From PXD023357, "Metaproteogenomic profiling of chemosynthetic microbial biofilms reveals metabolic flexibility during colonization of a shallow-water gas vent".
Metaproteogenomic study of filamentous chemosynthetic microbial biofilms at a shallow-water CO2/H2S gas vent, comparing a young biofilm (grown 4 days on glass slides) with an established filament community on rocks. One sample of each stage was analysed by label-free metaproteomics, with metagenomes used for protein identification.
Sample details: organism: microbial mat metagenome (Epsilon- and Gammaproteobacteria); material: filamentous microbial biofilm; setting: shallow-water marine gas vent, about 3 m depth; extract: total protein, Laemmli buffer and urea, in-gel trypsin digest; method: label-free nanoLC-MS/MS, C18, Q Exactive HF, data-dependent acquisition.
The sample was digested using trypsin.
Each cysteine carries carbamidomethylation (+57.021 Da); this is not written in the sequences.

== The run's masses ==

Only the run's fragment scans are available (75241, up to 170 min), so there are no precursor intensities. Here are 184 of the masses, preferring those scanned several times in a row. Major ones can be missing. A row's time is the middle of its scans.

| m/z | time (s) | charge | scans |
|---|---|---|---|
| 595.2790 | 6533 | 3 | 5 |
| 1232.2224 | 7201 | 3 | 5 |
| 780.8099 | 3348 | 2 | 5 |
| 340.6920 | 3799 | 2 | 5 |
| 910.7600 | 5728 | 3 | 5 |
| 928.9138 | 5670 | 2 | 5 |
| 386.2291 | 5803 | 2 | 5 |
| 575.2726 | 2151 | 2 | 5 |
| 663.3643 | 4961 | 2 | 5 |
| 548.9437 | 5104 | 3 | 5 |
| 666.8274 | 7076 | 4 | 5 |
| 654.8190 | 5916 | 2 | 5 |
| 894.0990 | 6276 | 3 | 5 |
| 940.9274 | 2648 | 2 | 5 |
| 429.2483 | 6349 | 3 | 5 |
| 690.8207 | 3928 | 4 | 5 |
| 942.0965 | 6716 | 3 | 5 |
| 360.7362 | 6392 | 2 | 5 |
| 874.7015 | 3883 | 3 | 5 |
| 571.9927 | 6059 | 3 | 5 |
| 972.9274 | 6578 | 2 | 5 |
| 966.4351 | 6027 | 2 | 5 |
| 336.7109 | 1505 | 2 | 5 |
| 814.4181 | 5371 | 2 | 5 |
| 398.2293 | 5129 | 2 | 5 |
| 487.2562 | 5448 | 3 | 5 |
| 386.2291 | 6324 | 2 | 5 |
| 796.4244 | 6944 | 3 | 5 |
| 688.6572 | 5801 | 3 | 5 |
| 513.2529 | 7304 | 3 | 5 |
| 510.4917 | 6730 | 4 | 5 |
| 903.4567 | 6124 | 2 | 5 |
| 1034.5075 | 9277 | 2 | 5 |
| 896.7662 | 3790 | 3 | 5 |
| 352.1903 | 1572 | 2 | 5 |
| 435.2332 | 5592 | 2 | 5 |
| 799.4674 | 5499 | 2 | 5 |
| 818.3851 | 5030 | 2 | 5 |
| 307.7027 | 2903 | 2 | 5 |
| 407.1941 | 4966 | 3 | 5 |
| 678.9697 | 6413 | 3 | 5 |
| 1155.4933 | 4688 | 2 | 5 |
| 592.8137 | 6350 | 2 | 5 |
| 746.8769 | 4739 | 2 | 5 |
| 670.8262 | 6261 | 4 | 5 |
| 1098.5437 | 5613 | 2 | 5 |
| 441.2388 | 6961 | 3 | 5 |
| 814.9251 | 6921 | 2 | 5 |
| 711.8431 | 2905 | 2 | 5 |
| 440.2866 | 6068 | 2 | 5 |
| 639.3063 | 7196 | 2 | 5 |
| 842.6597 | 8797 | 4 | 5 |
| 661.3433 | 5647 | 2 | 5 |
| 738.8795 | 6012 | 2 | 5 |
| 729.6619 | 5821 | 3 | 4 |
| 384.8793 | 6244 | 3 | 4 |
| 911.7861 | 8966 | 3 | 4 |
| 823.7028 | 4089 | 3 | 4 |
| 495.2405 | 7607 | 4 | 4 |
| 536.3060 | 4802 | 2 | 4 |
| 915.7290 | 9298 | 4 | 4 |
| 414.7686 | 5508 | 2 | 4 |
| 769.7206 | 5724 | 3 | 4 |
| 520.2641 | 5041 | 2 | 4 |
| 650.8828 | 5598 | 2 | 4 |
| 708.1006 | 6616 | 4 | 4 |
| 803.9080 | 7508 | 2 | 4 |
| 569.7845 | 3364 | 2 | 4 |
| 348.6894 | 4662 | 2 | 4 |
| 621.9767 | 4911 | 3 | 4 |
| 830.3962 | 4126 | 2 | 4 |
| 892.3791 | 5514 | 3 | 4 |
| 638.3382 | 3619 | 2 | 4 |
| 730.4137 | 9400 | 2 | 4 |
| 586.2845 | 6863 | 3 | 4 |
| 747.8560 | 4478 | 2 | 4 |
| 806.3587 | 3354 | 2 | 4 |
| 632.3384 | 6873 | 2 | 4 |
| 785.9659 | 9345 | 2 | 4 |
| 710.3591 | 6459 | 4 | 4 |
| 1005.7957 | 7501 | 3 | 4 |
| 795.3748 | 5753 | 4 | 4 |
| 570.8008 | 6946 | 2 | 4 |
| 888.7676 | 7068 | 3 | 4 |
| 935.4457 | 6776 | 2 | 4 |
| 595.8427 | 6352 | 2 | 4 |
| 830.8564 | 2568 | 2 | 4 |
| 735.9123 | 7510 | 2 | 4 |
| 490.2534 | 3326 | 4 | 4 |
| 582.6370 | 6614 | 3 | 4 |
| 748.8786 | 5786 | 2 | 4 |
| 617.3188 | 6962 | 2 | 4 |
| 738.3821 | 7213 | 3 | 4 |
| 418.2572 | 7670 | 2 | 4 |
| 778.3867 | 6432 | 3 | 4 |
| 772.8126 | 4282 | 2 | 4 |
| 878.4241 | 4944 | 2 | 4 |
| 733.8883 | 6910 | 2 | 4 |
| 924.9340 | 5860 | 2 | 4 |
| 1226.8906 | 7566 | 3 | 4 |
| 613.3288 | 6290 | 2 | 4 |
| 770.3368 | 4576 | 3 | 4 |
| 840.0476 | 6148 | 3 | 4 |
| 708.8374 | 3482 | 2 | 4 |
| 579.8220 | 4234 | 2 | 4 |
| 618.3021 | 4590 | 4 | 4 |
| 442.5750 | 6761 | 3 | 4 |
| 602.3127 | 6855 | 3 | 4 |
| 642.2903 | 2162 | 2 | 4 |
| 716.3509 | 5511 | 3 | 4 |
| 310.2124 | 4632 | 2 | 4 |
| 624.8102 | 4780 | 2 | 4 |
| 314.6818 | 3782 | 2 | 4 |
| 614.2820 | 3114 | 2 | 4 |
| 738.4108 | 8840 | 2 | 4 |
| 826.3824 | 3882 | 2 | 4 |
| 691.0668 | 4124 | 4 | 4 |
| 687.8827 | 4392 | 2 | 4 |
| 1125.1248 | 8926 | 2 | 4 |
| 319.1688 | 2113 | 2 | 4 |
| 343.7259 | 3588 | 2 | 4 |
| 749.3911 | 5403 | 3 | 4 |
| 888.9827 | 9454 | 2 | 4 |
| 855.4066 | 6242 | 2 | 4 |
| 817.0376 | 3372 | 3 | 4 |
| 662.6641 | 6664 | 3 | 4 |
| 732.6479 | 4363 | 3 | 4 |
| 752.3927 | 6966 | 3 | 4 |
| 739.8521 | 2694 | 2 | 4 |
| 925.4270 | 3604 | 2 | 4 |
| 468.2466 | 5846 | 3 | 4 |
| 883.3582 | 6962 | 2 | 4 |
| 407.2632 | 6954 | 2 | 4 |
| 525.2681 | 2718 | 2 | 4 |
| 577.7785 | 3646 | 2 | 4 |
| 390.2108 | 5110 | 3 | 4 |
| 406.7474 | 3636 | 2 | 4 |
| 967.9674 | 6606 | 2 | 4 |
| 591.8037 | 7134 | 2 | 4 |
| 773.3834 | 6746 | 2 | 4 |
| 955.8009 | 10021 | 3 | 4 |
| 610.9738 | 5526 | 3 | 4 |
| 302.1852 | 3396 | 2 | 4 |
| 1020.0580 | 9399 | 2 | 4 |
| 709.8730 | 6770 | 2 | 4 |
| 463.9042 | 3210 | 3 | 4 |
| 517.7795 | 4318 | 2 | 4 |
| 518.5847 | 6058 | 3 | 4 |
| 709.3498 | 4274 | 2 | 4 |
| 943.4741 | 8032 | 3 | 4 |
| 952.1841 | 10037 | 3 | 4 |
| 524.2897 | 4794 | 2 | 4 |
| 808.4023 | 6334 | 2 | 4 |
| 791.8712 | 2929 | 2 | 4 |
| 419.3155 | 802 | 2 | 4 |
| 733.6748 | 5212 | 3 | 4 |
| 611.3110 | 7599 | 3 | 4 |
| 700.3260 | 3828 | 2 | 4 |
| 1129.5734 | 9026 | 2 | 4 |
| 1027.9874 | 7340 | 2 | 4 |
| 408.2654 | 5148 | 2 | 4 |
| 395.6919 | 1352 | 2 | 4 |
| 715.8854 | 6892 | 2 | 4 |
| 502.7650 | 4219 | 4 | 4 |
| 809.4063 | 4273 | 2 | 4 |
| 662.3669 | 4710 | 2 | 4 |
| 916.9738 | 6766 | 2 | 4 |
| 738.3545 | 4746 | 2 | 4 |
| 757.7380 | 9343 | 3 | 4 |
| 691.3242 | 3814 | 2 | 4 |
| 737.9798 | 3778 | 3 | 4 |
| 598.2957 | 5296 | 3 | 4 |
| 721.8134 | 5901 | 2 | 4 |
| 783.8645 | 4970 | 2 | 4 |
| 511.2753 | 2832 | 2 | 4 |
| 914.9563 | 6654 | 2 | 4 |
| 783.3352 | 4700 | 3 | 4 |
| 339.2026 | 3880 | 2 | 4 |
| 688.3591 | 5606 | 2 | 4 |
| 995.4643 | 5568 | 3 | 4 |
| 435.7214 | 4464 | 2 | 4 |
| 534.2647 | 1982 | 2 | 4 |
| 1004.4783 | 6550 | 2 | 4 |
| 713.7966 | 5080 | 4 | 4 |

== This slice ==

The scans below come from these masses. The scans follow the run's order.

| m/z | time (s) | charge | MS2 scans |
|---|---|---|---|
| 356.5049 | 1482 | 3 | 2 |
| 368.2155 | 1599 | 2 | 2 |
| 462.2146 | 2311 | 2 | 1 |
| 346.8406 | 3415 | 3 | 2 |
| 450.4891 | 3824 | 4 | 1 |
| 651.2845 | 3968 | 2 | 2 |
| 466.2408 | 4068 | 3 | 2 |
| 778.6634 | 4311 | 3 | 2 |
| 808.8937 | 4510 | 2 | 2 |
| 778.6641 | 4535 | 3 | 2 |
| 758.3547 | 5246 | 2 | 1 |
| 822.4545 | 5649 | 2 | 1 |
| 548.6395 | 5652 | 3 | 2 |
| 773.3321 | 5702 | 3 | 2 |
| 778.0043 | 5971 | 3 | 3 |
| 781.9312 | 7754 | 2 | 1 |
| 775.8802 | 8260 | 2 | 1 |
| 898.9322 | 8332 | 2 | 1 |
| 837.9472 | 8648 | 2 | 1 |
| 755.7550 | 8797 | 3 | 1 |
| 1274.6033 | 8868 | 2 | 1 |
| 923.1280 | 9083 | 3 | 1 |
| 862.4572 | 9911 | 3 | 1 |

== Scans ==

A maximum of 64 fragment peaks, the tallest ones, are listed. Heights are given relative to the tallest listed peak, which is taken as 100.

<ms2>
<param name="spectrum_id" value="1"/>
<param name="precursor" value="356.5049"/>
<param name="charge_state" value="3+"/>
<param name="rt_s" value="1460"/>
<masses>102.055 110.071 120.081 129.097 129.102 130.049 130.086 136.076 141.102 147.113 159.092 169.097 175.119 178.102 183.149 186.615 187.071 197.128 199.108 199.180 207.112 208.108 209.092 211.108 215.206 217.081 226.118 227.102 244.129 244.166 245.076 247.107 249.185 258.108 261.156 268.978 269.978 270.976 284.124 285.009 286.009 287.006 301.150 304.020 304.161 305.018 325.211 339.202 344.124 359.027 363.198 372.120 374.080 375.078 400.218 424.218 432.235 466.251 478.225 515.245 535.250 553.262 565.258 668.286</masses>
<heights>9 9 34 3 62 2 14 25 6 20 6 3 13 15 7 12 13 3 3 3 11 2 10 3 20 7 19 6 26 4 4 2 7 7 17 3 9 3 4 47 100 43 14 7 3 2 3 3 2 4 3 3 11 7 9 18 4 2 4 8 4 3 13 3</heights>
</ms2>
Peak assignments: 147.113 -> y1 +K; 261.156 -> y2 +N; 424.218 -> y3 +Y; 553.262 -> y4 +E; 668.286 -> y5 +D; 244.129 -> b2 +KD; 301.150 -> b3 +G; 400.218 -> b4 +V; 515.245 -> b5 +D; 129.102 -> y1-H2O; 130.086 -> y1-NH3; 535.250 -> y4-H2O; 226.118 -> b2-H2O; 227.102 -> b2-NH3; 284.124 -> b3-NH3; 102.055 -> E immonium; 136.076 -> Y immonium
Candidate sequences:
1) KDGVDEYNK: secure

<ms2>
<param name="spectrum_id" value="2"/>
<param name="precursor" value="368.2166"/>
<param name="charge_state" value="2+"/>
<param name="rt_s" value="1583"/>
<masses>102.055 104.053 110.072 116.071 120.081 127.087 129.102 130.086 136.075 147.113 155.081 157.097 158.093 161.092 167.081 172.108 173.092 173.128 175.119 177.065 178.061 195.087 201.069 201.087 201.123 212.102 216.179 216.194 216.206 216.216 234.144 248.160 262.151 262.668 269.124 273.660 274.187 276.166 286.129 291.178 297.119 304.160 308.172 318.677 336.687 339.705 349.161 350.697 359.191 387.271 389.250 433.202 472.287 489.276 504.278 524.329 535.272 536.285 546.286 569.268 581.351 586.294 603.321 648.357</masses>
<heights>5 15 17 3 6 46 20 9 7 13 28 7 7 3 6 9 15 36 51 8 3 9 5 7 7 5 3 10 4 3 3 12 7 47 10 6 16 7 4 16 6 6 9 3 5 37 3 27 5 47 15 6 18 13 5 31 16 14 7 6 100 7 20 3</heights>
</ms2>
Peak assignments: 175.119 -> y1 +R; 274.187 -> y2 +V; 387.271 -> y3 +L; 524.329 -> y4 +H; 262.668 -> y4^2; 581.351 -> y5 +G; 291.178 -> y5^2; 339.705 -> y6^2 +P; 155.081 -> b2 +GP; 212.102 -> b3 +G; 349.161 -> b4 +H; 158.093 -> y1-NH3; 127.087 -> a2; 195.087 -> int GH; 308.172 -> int GHL; 110.072 -> H immonium
Candidate sequences:
1) GPGHLVR: probable

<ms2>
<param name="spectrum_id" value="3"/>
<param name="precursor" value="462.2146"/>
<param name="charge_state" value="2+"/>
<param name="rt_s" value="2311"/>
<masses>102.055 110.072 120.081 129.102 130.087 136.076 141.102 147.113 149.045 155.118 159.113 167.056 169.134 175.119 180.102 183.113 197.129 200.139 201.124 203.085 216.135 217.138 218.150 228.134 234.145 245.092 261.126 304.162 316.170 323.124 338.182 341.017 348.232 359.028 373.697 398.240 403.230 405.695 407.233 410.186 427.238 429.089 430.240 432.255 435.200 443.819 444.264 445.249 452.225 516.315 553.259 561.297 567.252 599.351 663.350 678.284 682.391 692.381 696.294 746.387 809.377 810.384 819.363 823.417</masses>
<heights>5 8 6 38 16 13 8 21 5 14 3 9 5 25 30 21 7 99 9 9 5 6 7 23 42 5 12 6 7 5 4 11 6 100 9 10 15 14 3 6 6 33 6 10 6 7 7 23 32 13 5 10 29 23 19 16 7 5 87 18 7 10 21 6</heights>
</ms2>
Peak assignments: 175.119 -> y1 +R; 338.182 -> y2 +Y; 452.225 -> y3 +N; 567.252 -> y4 +D; 696.294 -> y5 +E; 809.377 -> y6 +I; 228.134 -> b2 +NI; 435.200 -> y3-NH3; 678.284 -> y5-H2O; 200.139 -> a2; 102.055 -> E immonium; 136.076 -> Y immonium
Candidate sequences:
1) NIEDNYR: probable

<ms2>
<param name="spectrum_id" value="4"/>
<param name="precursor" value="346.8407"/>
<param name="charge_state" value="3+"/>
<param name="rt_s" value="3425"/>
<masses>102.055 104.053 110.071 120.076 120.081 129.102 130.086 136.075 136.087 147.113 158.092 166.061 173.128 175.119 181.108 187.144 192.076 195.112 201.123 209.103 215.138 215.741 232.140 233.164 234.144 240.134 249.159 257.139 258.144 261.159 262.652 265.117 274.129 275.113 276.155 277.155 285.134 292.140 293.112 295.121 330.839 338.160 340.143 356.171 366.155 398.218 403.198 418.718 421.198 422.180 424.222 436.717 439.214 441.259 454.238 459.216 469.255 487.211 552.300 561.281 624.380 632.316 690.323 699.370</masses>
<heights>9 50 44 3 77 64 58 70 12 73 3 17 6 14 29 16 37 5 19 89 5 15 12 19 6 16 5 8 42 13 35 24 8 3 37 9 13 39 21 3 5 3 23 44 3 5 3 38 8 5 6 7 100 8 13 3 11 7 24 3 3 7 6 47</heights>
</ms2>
Peak assignments: 147.113 -> y1 +K; 276.155 -> y2 +E; 439.214 -> y3 +Y; 552.300 -> y4 +I; 699.370 -> y5 +F; 418.718 -> y6^2 +H; 454.238 -> y7^2 +A; 340.143 -> b3 +MAH; 487.211 -> b4 +F; 129.102 -> y1-H2O; 130.086 -> y1-NH3; 258.144 -> y2-H2O; 459.216 -> a4; 181.108 -> int AH-CO; 209.103 -> int AH; 233.164 -> int FI-CO; 249.159 -> int IY-CO; 257.139 -> int HF-CO; 261.159 -> int FI; 265.117 -> int YE-CO; 277.155 -> int IY; 285.134 -> int HF; 293.112 -> int YE; 356.171 -> int AHF; 398.218 -> int HFI; 424.222 -> int FIY; 469.255 -> int AHFI; 561.281 -> int HFIY; 102.055 -> E immonium; 104.053 -> M immonium; 110.071 -> H immonium; 120.081 -> F immonium; 136.075 -> Y immonium
Candidate sequences:
1) MAHFIYEK: secure

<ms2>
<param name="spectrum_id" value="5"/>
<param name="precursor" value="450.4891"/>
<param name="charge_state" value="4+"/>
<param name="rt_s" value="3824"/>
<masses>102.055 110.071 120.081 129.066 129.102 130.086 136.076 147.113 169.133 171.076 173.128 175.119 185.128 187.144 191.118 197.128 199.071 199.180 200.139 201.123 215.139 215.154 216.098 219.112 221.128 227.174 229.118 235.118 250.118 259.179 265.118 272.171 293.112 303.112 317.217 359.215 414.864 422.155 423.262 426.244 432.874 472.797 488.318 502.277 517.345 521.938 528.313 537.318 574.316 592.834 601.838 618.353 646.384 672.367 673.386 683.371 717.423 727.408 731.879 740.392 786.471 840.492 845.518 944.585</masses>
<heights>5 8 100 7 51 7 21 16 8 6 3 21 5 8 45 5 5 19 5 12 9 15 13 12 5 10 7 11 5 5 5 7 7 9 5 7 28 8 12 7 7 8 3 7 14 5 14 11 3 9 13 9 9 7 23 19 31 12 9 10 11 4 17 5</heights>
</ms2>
Peak assignments: 175.119 -> y1 +R; 517.345 -> y4 +TIK; 259.179 -> y4^2; 646.384 -> y5 +E; 717.423 -> y6 +A; 359.215 -> y6^2; 845.518 -> y7 +K; 423.262 -> y7^2; 944.585 -> y8 +V; 472.797 -> y8^2; 537.318 -> y9^2 +E; 601.838 -> y10^2 +E; 683.371 -> y11^2 +Y; 740.392 -> y12^2 +N; 219.112 -> b2 +AF; 200.139 -> y3-NH3^2; 528.313 -> y9-H2O^2; 592.834 -> y10-H2O^2; 731.879 -> y12-NH3^2; 191.118 -> a2; 187.144 -> int TI-CO; 197.128 -> int TI-H2O; 201.123 -> int EV-CO; 215.139 -> int TI; 216.098 -> int TN; 229.118 -> int EV; 265.118 -> int YE-CO; 293.112 -> int YE; 422.155 -> int YEE; 102.055 -> E immonium; 120.081 -> F immonium; 136.076 -> Y immonium
Candidate sequences:
1) AFTNYEEVKAETIKR: secure

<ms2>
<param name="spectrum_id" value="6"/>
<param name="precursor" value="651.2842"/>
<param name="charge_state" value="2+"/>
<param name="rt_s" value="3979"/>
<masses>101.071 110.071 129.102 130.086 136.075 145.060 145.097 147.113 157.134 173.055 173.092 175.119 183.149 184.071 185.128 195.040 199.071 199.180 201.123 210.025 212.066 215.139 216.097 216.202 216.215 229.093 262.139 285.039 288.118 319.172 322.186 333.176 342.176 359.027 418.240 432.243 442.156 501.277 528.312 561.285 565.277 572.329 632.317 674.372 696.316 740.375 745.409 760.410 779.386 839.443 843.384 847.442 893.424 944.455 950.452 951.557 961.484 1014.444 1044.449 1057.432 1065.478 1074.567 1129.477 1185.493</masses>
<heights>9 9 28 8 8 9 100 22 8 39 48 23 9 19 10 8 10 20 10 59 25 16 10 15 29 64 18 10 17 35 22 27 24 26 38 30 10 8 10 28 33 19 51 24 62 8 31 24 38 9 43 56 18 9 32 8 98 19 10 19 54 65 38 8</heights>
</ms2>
Peak assignments: 175.119 -> y1 +R; 319.172 -> y3 +GS; 418.240 -> y4 +V; 565.277 -> y5 +M[Oxidation]; 696.316 -> y6 +M; 843.384 -> y7 +F; 1014.444 -> y9 +GN; 1129.477 -> y10 +D; 173.092 -> b2 +TA; 288.118 -> b3 +D; 501.277 -> y5-CH4SO; 632.317 -> y6-CH4SO; 779.386 -> y7-CH4SO; 893.424 -> y8-CH4SO; 950.452 -> y9-CH4SO; 1065.478 -> y10-CH4SO; 442.156 -> b5-NH3; 145.097 -> a2
Candidate sequences:
1) TADGNFMM[Oxidation]VGSR: probable

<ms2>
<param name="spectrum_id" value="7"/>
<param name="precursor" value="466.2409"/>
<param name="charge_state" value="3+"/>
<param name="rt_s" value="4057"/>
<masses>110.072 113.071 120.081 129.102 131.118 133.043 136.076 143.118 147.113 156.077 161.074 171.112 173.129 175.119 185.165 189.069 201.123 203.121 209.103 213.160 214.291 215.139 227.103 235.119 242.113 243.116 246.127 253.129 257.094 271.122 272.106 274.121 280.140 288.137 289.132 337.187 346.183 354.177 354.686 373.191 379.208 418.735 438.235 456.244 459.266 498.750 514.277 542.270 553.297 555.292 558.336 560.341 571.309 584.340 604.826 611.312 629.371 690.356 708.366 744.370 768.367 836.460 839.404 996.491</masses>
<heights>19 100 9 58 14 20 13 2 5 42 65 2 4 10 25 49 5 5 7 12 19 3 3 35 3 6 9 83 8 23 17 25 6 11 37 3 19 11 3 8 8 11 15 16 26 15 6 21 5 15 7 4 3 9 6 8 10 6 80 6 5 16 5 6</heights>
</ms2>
Peak assignments: 156.077 -> y1 +H; 253.129 -> y2 +P; 354.177 -> y3 +T; 611.312 -> y6 +GSI; 708.366 -> y7 +P; 354.686 -> y7^2; 836.460 -> y8 +K; 418.735 -> y8^2; 996.491 -> y9 +C; 498.750 -> y9^2; 555.292 -> y10^2 +L; 604.826 -> y11^2 +V; 189.069 -> b2 +GM; 288.137 -> b3 +V; 235.119 -> y2-H2O; 690.356 -> y7-H2O; 161.074 -> a2; 173.129 -> int SI-CO; 185.165 -> int VL-CO; 201.123 -> int SI; 213.160 -> int VL; 215.139 -> int IT; 242.113 -> int PGS; 246.127 -> int LC-CO; 274.121 -> int LC; 289.132 -> int CK; 373.191 -> int VLC; 456.244 -> int PGSIT; 553.297 -> int PGSITP; 110.072 -> H immonium; 133.043 -> C(cam) immonium
Candidate sequences:
1) GMVLCKPGSITPH: secure

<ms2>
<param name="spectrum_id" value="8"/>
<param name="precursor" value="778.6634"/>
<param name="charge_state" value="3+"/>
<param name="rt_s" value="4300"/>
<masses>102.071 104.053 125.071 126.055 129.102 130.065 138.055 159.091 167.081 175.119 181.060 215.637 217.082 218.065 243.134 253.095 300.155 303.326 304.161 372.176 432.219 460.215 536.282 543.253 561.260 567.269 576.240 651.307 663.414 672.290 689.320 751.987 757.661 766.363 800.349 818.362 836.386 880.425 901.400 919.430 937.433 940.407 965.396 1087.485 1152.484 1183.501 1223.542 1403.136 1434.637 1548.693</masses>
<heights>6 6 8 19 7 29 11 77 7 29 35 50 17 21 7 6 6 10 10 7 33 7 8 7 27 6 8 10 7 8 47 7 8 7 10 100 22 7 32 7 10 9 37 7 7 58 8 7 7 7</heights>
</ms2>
Peak assignments: 175.119 -> y1 +R; 304.161 -> y2 +E; 432.219 -> y3 +Q; 561.260 -> y4 +E; 689.320 -> y5 +Q; 818.362 -> y6 +E; 965.396 -> y7 +M[Oxidation]; 576.240 -> y8^2 +W; 300.155 -> b3 +IGE; 536.282 -> b5 +VH; 651.307 -> b6 +D; 836.386 -> b9 +GGA; 937.433 -> b10 +T; 1183.501 -> b12 +MD; 543.253 -> y4-H2O; 672.290 -> y5-NH3; 800.349 -> y6-H2O; 901.400 -> y7-CH4SO; 919.430 -> b10-H2O; 460.215 -> b10-H2O^2; 104.053 -> M immonium; 159.091 -> W immonium
Candidate sequences:
1) IGEVHDGGATMDWM[Oxidation]EQEQER: secure

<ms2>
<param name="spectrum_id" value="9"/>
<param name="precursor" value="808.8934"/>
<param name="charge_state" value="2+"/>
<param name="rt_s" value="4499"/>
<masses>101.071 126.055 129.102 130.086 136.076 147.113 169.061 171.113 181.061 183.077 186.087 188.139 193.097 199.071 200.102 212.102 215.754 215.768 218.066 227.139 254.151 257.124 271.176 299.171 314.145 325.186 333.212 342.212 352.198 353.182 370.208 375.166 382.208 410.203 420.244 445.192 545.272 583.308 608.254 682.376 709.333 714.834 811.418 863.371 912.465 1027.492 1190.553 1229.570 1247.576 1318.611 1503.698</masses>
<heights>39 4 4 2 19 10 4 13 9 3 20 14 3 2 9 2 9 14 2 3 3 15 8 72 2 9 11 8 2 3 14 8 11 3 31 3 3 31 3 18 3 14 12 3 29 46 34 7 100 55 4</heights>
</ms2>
Peak assignments: 147.113 -> y1 +K; 333.212 -> y3 +SV; 420.244 -> y4 +S; 583.308 -> y5 +Y; 682.376 -> y6 +V; 811.418 -> y7 +E; 912.465 -> y8 +T; 1027.492 -> y9 +D; 1190.553 -> y10 +Y; 1247.576 -> y11 +G; 1318.611 -> y12 +A; 1503.698 -> y14 +GQ; 171.113 -> b2 +LG; 299.171 -> b3 +Q; 370.208 -> b4 +A; 129.102 -> y1-H2O; 130.086 -> y1-NH3; 1229.570 -> y11-H2O; 714.834 -> y13-H2O^2; 352.198 -> b4-H2O; 353.182 -> b4-NH3; 410.203 -> b5-NH3; 271.176 -> a3; 342.212 -> a4; 186.087 -> int GQ; 200.102 -> int QA; 257.124 -> int GQA; 314.145 -> int GQAG; 445.192 -> int DTEV; 101.071 -> Q immonium; 136.076 -> Y immonium
Candidate sequences:
1) LGQAGYDTEVYSSVK: secure

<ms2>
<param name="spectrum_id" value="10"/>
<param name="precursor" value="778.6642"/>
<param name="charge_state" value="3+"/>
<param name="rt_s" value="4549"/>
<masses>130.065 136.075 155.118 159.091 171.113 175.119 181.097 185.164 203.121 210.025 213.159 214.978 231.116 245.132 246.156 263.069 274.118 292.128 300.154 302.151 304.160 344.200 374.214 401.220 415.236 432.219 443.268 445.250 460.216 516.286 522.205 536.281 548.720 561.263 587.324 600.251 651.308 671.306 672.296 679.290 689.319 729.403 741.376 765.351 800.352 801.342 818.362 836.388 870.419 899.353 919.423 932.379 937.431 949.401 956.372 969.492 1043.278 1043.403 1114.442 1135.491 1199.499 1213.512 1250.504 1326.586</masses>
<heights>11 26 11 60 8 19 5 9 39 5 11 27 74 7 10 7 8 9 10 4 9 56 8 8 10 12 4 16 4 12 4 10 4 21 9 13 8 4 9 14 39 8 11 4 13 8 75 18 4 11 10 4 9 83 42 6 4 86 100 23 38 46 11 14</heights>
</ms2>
The same precursor as scan 8, but 4 min later. A modification may sit on another residue here, which would move the fragments between the two sites. The peaks in common include that scan's b9, b10, y1, y2, y3, y4, y5 and y6.
Peak assignments: 175.119 -> y1 +R; 304.160 -> y2 +E; 432.219 -> y3 +Q; 561.263 -> y4 +E; 689.319 -> y5 +Q; 818.362 -> y6 +E; 949.401 -> y7 +M; 1135.491 -> y8 +W; 1250.504 -> y9 +D; 171.113 -> b2 +IG; 300.154 -> b3 +E; 536.281 -> b5 +VH; 651.308 -> b6 +D; 765.351 -> b8 +GG; 836.388 -> b9 +A; 937.431 -> b10 +T; 1199.499 -> b12 +M[Oxidation]D; 600.251 -> b12^2; 671.306 -> y5-H2O; 672.296 -> y5-NH3; 800.352 -> y6-H2O; 801.342 -> y6-NH3; 932.379 -> y7-NH3; 919.423 -> b10-H2O; 460.216 -> b10-H2O^2; 263.069 -> int M[Oxidation]D; 159.091 -> W immonium
Candidate sequences:
1) IGEVHDGGATM[Oxidation]DWMEQEQER: secure

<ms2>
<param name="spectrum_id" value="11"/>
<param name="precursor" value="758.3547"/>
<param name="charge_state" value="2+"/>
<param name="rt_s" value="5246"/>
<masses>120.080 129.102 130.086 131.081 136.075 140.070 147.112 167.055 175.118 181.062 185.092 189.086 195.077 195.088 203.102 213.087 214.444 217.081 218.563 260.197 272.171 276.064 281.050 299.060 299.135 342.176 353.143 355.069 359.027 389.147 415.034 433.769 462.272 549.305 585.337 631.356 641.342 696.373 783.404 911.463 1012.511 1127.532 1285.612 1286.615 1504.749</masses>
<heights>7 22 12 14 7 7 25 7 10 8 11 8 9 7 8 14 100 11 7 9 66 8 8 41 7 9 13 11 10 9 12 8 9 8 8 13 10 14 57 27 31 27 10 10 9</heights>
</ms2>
Peak assignments: 147.112 -> y1 +K; 260.197 -> y2 +L; 462.272 -> y4 +MA; 549.305 -> y5 +S; 696.373 -> y6 +F; 783.404 -> y7 +S; 911.463 -> y8 +Q; 1012.511 -> y9 +T; 1127.532 -> y10 +D; 1285.612 -> y12 +GT; 129.102 -> y1-H2O; 130.086 -> y1-NH3; 213.087 -> b2-H2O; 203.102 -> a2; 120.080 -> F immonium; 1286.615 -> y12 iso1
Candidate sequences:
1) ETGTDTQSFSMALK: secure

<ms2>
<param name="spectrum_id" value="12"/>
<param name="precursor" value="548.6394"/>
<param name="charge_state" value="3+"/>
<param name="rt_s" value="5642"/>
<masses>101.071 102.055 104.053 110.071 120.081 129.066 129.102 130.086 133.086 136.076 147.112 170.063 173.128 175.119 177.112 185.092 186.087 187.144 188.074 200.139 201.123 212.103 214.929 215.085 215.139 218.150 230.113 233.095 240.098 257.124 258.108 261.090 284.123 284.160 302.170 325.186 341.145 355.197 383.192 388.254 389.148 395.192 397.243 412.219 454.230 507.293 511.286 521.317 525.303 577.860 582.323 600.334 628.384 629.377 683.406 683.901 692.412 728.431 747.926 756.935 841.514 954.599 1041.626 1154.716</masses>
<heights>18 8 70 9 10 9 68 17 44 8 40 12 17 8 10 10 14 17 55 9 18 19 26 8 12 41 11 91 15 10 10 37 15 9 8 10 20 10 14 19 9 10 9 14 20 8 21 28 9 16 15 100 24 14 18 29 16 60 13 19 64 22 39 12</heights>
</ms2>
Peak assignments: 147.112 -> y1 +K; 218.150 -> y2 +A; 388.254 -> y4 +AV; 600.334 -> y6 +PD; 728.431 -> y7 +K; 841.514 -> y8 +I; 954.599 -> y9 +I; 1041.626 -> y10 +S; 521.317 -> y10^2; 1154.716 -> y11 +L; 577.860 -> y11^2; 628.384 -> y12^2 +T; 692.412 -> y13^2 +Q; 756.935 -> y14^2 +E; 261.090 -> b2 +ME; 389.148 -> b3 +Q; 129.102 -> y1-H2O; 130.086 -> y1-NH3; 200.139 -> y2-H2O; 201.123 -> y2-NH3; 582.323 -> y6-H2O; 683.406 -> y13-H2O^2; 683.901 -> y13-NH3^2; 747.926 -> y14-H2O^2; 233.095 -> a2; 187.144 -> int TL-CO; 212.103 -> int QT-H2O; 215.139 -> int TL; 230.113 -> int QT; 240.098 -> int EQ-H2O; 258.108 -> int EQ; 284.123 -> int PDA; 284.160 -> int TLS-H2O; 302.170 -> int TLS; 383.192 -> int PDAV; 412.219 -> int KPDA; 454.230 -> int PDAVA; 101.071 -> Q immonium; 102.055 -> E immonium; 104.053 -> M immonium
Candidate sequences:
1) MEQTLSIIKPDAVAK: secure

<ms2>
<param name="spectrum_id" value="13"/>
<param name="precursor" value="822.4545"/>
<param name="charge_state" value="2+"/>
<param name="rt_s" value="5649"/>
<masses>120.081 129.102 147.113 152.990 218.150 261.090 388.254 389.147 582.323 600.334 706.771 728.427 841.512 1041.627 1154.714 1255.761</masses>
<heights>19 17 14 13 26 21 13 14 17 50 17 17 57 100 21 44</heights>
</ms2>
The same neutral mass as scan 12, in a different charge state and at about the same time. Shared peaks include scan 12's y1, y2, y4, y6, y7, y8, y10 and y11.
Peak assignments: 147.113 -> y1 +K; 218.150 -> y2 +A; 388.254 -> y4 +AV; 600.334 -> y6 +PD; 728.427 -> y7 +K; 841.512 -> y8 +I; 1041.627 -> y10 +SI; 1154.714 -> y11 +L; 1255.761 -> y12 +T; 261.090 -> b2 +ME; 389.147 -> b3 +Q; 129.102 -> y1-H2O; 582.323 -> y6-H2O
Candidate sequences:
1) MEQTLSIIKPDAVAK: secure

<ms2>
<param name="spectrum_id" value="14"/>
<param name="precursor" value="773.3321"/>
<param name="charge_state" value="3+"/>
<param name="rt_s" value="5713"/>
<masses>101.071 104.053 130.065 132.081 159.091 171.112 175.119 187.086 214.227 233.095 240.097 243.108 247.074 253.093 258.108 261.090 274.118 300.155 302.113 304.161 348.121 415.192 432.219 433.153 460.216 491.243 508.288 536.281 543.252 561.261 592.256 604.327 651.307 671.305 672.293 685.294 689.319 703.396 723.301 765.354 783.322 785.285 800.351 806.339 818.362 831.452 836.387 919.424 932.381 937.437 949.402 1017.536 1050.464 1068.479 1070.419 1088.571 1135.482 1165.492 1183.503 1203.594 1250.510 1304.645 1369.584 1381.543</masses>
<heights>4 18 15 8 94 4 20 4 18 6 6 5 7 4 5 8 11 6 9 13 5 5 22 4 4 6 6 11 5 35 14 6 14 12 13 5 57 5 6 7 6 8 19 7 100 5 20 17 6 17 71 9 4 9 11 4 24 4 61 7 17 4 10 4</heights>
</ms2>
Against scan 8, the neutral mass is about 15.99 Da lighter. Shared peaks include that scan's b10, b12, y1, y2, y3, y4, y5 and y6. Shifted by that mass: scan 8's y7 to 949.402.
Peak assignments: 175.119 -> y1 +R; 304.161 -> y2 +E; 432.219 -> y3 +Q; 561.261 -> y4 +E; 689.319 -> y5 +Q; 818.362 -> y6 +E; 949.402 -> y7 +M; 1135.482 -> y8 +W; 1250.510 -> y9 +D; 1381.543 -> y10 +M; 171.112 -> b2 +IG; 300.155 -> b3 +E; 536.281 -> b5 +VH; 651.307 -> b6 +D; 765.354 -> b8 +GG; 836.387 -> b9 +A; 937.437 -> b10 +T; 1068.479 -> b11 +M; 1183.503 -> b12 +D; 592.256 -> b12^2; 1369.584 -> b13 +W; 685.294 -> b13^2; 415.192 -> y3-NH3; 543.252 -> y4-H2O; 671.305 -> y5-H2O; 672.293 -> y5-NH3; 800.351 -> y6-H2O; 932.381 -> y7-NH3; 919.424 -> b10-H2O; 460.216 -> b10-H2O^2; 1050.464 -> b11-H2O; 1165.492 -> b12-H2O; 508.288 -> a5; 233.095 -> int TM; 240.097 -> int EQ-H2O; 247.074 -> int MD; 253.093 -> int HD; 258.108 -> int EQ; 261.090 -> int ME; 274.118 -> int DW-CO; 302.113 -> int DW; 348.121 -> int TMD; 433.153 -> int MDW; 101.071 -> Q immonium; 104.053 -> M immonium; 159.091 -> W immonium
Candidate sequences:
1) IGEVHDGGATMDWMEQEQER: secure

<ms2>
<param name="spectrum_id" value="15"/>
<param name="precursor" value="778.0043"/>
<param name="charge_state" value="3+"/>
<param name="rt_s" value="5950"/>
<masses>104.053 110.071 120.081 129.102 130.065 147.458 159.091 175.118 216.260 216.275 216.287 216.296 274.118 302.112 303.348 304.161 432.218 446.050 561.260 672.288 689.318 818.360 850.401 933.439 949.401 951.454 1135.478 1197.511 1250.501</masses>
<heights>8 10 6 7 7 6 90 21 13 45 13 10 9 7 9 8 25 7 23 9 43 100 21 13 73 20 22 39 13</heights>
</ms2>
Peak assignments: 175.118 -> y1 +R; 304.161 -> y2 +E; 432.218 -> y3 +Q; 561.260 -> y4 +E; 689.318 -> y5 +Q; 818.360 -> y6 +E; 949.401 -> y7 +M; 1135.478 -> y8 +W; 1250.501 -> y9 +D; 850.401 -> b9; 951.454 -> b10 +T; 1197.511 -> b12 +MD; 672.288 -> y5-NH3; 933.439 -> b10-H2O; 274.118 -> int DW-CO; 302.112 -> int DW; 104.053 -> M immonium; 110.071 -> H immonium; 159.091 -> W immonium
Candidate sequences:
1) IGEVHDGAATMDWMEQEQER: probable

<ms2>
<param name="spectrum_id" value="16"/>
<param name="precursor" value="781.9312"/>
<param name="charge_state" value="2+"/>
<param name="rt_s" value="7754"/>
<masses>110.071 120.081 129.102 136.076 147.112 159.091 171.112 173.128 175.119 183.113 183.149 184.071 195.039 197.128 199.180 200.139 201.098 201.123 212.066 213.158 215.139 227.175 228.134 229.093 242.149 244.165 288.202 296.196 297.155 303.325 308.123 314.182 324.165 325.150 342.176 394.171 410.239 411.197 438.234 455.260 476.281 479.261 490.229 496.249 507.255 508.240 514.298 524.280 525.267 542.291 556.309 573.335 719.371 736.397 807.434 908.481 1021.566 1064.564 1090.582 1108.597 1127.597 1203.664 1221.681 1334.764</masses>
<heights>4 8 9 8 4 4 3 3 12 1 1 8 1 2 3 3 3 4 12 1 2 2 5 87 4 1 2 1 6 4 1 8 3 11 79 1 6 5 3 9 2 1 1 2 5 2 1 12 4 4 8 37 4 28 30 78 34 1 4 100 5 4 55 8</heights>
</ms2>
Peak assignments: 175.119 -> y1 +R; 288.202 -> y2 +L; 476.281 -> y4 +ST; 573.335 -> y5 +P; 736.397 -> y6 +Y; 807.434 -> y7 +A; 908.481 -> y8 +T; 1021.566 -> y9 +I; 1108.597 -> y10 +S; 1221.681 -> y11 +L; 1334.764 -> y12 +L; 229.093 -> b2 +NN; 342.176 -> b3 +L; 455.260 -> b4 +L; 542.291 -> b5 +S; 556.309 -> y5-NH3; 719.371 -> y6-NH3; 1090.582 -> y10-H2O; 1203.664 -> y11-H2O; 212.066 -> b2-NH3; 324.165 -> b3-H2O; 325.150 -> b3-NH3; 438.234 -> b4-NH3; 524.280 -> b5-H2O; 525.267 -> b5-NH3; 201.098 -> a2; 314.182 -> a3; 514.298 -> a5; 173.128 -> int LS-CO; 183.113 -> int LS-H2O; 197.128 -> int IT-H2O; 199.180 -> int LL-CO; 200.139 -> int NL-CO; 201.123 -> int LS; 215.139 -> int IT; 227.175 -> int LL; 228.134 -> int NL; 136.076 -> Y immonium
Candidate sequences:
1) NNLLSITAYPSTLR: secure

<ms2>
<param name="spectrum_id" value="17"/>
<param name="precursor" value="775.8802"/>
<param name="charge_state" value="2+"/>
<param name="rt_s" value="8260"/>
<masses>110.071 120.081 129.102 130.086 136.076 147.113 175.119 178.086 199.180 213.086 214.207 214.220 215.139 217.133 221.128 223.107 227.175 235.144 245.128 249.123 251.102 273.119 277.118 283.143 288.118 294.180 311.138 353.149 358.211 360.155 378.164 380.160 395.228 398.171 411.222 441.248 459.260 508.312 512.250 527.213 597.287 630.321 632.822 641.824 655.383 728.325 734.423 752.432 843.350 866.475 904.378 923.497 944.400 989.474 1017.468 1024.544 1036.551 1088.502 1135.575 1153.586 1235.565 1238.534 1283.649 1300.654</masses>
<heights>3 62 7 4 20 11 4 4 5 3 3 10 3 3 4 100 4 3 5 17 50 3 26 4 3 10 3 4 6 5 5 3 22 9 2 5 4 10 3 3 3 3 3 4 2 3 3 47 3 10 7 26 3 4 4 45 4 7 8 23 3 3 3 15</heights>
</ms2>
Peak assignments: 147.113 -> y1 +K; 294.180 -> y2 +F; 395.228 -> y3 +T; 508.312 -> y4 +L; 655.383 -> y5 +F; 752.432 -> y6 +P; 866.475 -> y7 +N; 923.497 -> y8 +G; 1024.544 -> y9 +T; 1153.586 -> y10 +E; 1300.654 -> y11 +F; 251.102 -> b2 +SY; 398.171 -> b3 +F; 527.213 -> b4 +E; 129.102 -> y1-H2O; 130.086 -> y1-NH3; 734.423 -> y6-H2O; 1135.575 -> y10-H2O; 641.824 -> y11-H2O^2; 380.160 -> b3-H2O; 223.107 -> a2; 215.139 -> int LT; 217.133 -> int PF-CO; 221.128 -> int TF-CO; 245.128 -> int PF; 249.123 -> int TF; 273.119 -> int TGN; 277.118 -> int FE; 283.143 -> int YF-CO; 288.118 -> int ETG; 311.138 -> int YF; 358.211 -> int PFL; 360.155 -> int FET-H2O; 378.164 -> int FET; 459.260 -> int PFLT; 120.081 -> F immonium; 136.076 -> Y immonium
Candidate sequences:
1) SYFETGNPFLTFK: secure

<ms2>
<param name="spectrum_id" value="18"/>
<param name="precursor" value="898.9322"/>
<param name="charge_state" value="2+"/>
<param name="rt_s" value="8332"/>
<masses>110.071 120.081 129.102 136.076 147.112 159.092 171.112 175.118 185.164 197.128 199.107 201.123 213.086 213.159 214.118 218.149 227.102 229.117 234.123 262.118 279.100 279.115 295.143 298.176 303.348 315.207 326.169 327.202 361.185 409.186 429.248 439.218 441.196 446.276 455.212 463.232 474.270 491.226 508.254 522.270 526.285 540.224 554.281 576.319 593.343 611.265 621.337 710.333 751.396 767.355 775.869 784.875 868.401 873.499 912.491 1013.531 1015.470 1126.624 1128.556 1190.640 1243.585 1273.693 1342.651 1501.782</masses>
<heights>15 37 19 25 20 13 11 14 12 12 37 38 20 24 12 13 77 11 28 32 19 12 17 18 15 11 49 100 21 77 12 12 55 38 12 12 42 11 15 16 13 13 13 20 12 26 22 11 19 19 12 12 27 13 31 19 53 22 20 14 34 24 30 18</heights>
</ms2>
Peak assignments: 147.112 -> y1 +K; 439.218 -> y3 +YE; 611.265 -> y5 +GD; 710.333 -> y6 +V; 767.355 -> y7 +G; 868.401 -> y8 +T; 1015.470 -> y9 +F; 1128.556 -> y10 +I; 1243.585 -> y11 +D; 1342.651 -> y12 +V; 784.875 -> y14^2 +PE; 229.117 -> b2 +DL; 326.169 -> b3 +P; 455.212 -> b4 +E; 554.281 -> b5 +V; 129.102 -> y1-H2O; 775.869 -> y14-H2O^2; 201.123 -> a2; 298.176 -> a3; 526.285 -> a5; 214.118 -> int GVG; 441.196 -> int PEVD; 120.081 -> F immonium; 136.076 -> Y immonium
Candidate sequences:
1) DLPEVDIFTGVGDYEK: secure

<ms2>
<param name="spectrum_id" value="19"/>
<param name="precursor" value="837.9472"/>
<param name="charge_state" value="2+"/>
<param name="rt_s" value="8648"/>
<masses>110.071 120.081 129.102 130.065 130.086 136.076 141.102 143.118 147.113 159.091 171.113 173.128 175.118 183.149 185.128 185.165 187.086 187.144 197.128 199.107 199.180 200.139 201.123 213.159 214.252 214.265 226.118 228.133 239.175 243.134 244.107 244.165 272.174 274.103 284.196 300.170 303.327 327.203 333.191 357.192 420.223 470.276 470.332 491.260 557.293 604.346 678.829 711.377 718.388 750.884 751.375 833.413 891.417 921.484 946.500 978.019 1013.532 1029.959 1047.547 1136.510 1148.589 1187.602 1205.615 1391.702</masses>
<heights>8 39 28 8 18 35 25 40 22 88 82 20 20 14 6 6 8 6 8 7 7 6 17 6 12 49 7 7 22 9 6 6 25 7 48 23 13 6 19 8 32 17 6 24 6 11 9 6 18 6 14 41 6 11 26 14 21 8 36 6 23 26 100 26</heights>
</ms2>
Peak assignments: 147.113 -> y1 +K; 333.191 -> y2 +W; 420.223 -> y3 +S; 491.260 -> y4 +A; 604.346 -> y5 +L; 718.388 -> y6 +N; 833.413 -> y7 +D; 946.500 -> y8 +L; 1047.547 -> y9 +T; 1148.589 -> y10 +T; 1205.615 -> y11 +G; 1391.702 -> y12 +W; 171.113 -> b2 +AV; 284.196 -> b3 +L; 470.276 -> b4 +W; 129.102 -> y1-H2O; 130.086 -> y1-NH3; 1187.602 -> y11-H2O; 711.377 -> b7-H2O; 143.118 -> a2; 185.128 -> int LA; 185.165 -> int VL-CO; 200.139 -> int NL-CO; 213.159 -> int VL; 228.133 -> int NL; 244.107 -> int WG; 272.174 -> int LW-CO; 300.170 -> int LW; 357.192 -> int LWG; 159.091 -> W immonium
Candidate sequences:
1) AVLWGTTLDNLASWK: secure

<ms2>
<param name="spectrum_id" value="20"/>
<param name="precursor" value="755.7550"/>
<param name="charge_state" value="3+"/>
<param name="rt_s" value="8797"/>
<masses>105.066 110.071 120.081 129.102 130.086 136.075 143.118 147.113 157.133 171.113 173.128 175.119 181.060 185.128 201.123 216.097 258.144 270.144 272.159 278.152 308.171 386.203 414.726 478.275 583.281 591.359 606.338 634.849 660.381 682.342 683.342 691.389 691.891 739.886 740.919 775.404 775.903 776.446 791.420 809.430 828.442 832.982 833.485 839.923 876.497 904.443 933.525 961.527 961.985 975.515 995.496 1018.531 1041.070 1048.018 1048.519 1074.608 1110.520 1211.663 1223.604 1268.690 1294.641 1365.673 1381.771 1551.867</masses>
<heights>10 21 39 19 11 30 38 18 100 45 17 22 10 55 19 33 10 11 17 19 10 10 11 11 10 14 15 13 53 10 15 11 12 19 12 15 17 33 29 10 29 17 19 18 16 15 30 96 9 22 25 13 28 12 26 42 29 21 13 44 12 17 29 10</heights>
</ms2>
Peak assignments: 175.119 -> y1 +R; 660.381 -> y5; 791.420 -> y6 +M; 961.527 -> y8 +GL; 1074.608 -> y9 +I; 1211.663 -> y10 +H; 606.338 -> y10^2; 1268.690 -> y11 +G; 634.849 -> y11^2; 1381.771 -> y12 +L; 691.389 -> y12^2; 740.919 -> y13^2 +V; 1551.867 -> y14 +A; 776.446 -> y14^2; 832.982 -> y15^2 +I; 876.497 -> y16^2 +S; 933.525 -> y17^2 +N; 1041.070 -> y19^2 +SQ; 185.128 -> b2 +AL; 272.159 -> b3 +S; 583.281 -> b6-H2O; 157.133 -> a2; 143.118 -> int AV-CO; 171.113 -> int AV; 173.128 -> int LS-CO; 201.123 -> int LS; 216.097 -> int SQ; 308.171 -> int LGH; 386.203 -> int NSIA; 110.071 -> H immonium; 120.081 -> F immonium; 691.891 -> y12^2 iso1; 833.485 -> y15^2 iso1
Candidate sequences:
1) ALSQNSIAVLGHIGLMPQFLR: uncertain
2) ALSQNSIAVLGHIGLMPQFIR: uncertain
Mass alone cannot separate the I and L versions.

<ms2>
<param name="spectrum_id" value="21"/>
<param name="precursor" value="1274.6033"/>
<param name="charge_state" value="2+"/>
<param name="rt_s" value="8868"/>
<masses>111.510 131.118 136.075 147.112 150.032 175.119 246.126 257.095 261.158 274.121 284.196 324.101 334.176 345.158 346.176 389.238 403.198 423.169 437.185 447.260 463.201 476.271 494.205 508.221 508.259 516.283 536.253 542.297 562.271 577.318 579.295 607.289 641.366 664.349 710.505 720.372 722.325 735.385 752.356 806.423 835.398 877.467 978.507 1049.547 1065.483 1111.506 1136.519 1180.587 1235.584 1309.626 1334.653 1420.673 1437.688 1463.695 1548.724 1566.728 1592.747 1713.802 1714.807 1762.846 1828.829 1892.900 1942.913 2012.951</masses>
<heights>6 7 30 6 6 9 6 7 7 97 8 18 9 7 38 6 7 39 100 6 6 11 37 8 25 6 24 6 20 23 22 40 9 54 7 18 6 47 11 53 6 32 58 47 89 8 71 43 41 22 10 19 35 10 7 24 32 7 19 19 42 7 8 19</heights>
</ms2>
Peak assignments: none made
Candidate sequences: none found

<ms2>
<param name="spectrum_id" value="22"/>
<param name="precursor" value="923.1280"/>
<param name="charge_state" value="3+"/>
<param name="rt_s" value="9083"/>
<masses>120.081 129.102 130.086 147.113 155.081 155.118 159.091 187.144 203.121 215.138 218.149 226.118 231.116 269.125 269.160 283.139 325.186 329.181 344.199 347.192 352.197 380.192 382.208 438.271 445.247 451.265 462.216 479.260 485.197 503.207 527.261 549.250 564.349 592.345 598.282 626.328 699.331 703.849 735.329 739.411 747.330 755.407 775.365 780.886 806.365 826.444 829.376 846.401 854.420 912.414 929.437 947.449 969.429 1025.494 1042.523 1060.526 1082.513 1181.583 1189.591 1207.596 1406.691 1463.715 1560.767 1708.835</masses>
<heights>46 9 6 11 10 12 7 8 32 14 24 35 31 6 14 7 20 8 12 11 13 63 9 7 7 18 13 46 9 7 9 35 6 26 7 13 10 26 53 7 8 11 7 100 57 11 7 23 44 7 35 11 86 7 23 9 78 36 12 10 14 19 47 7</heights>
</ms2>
Peak assignments: none made
Candidate sequences: no confident match

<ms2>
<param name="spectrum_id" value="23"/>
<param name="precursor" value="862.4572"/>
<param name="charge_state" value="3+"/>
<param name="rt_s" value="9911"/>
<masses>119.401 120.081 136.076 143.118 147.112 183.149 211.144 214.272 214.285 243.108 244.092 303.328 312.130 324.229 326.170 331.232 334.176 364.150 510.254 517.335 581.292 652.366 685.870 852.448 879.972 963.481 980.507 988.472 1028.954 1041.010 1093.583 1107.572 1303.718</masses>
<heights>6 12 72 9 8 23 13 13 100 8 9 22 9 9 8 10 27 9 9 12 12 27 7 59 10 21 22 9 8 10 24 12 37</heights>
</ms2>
Peak assignments: 147.112 -> y1 +K; 331.232 -> y3 +AL; 517.335 -> y5 +SV; 852.448 -> y8 +GYD; 980.507 -> y9 +Q; 1093.583 -> y10 +L; 1303.718 -> y12 +PL; 652.366 -> y12^2; 243.108 -> b3 +GGQ; 963.481 -> y9-NH3; 312.130 -> b4-H2O; 988.472 -> b10-H2O; 183.149 -> int PL-CO; 211.144 -> int PL; 324.229 -> int PLL; 364.150 -> int SEF; 120.081 -> F immonium; 136.076 -> Y immonium
Candidate sequences:
1) GGQSISISEFIYPLLQGYDSVALK: probable

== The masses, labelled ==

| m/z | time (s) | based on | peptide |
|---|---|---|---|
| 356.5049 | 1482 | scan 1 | KDGVDEYNK |
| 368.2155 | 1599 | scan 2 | GPGHLVR |
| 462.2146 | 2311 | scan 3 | NIEDNYR |
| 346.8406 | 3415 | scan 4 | MAHFIYEK |
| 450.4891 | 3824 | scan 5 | AFTNYEEVKAETIKR |
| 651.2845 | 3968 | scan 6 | TADGNFMM[Oxidation]VGSR |
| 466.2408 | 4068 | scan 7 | GMVLCKPGSITPH |
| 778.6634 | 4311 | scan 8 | IGEVHDGGATMDWM[Oxidation]EQEQER |
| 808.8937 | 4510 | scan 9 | LGQAGYDTEVYSSVK |
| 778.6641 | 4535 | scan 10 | IGEVHDGGATM[Oxidation]DWMEQEQER |
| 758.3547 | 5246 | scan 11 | ETGTDTQSFSMALK |
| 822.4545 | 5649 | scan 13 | MEQTLSIIKPDAVAK |
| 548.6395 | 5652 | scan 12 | MEQTLSIIKPDAVAK |
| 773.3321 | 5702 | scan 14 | IGEVHDGGATMDWMEQEQER |
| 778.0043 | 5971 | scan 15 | IGEVHDGAATMDWMEQEQER |
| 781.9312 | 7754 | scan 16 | NNLLSITAYPSTLR |
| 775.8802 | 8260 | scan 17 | SYFETGNPFLTFK |
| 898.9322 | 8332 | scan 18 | DLPEVDIFTGVGDYEK |
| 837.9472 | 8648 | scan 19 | AVLWGTTLDNLASWK |
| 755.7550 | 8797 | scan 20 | ALSQNSIAVLGHIGLMPQFLR (I or L uncertain) |
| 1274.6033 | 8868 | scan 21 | unknown |
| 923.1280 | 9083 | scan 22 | unknown |
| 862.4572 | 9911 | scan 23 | GGQSISISEFIYPLLQGYDSVALK |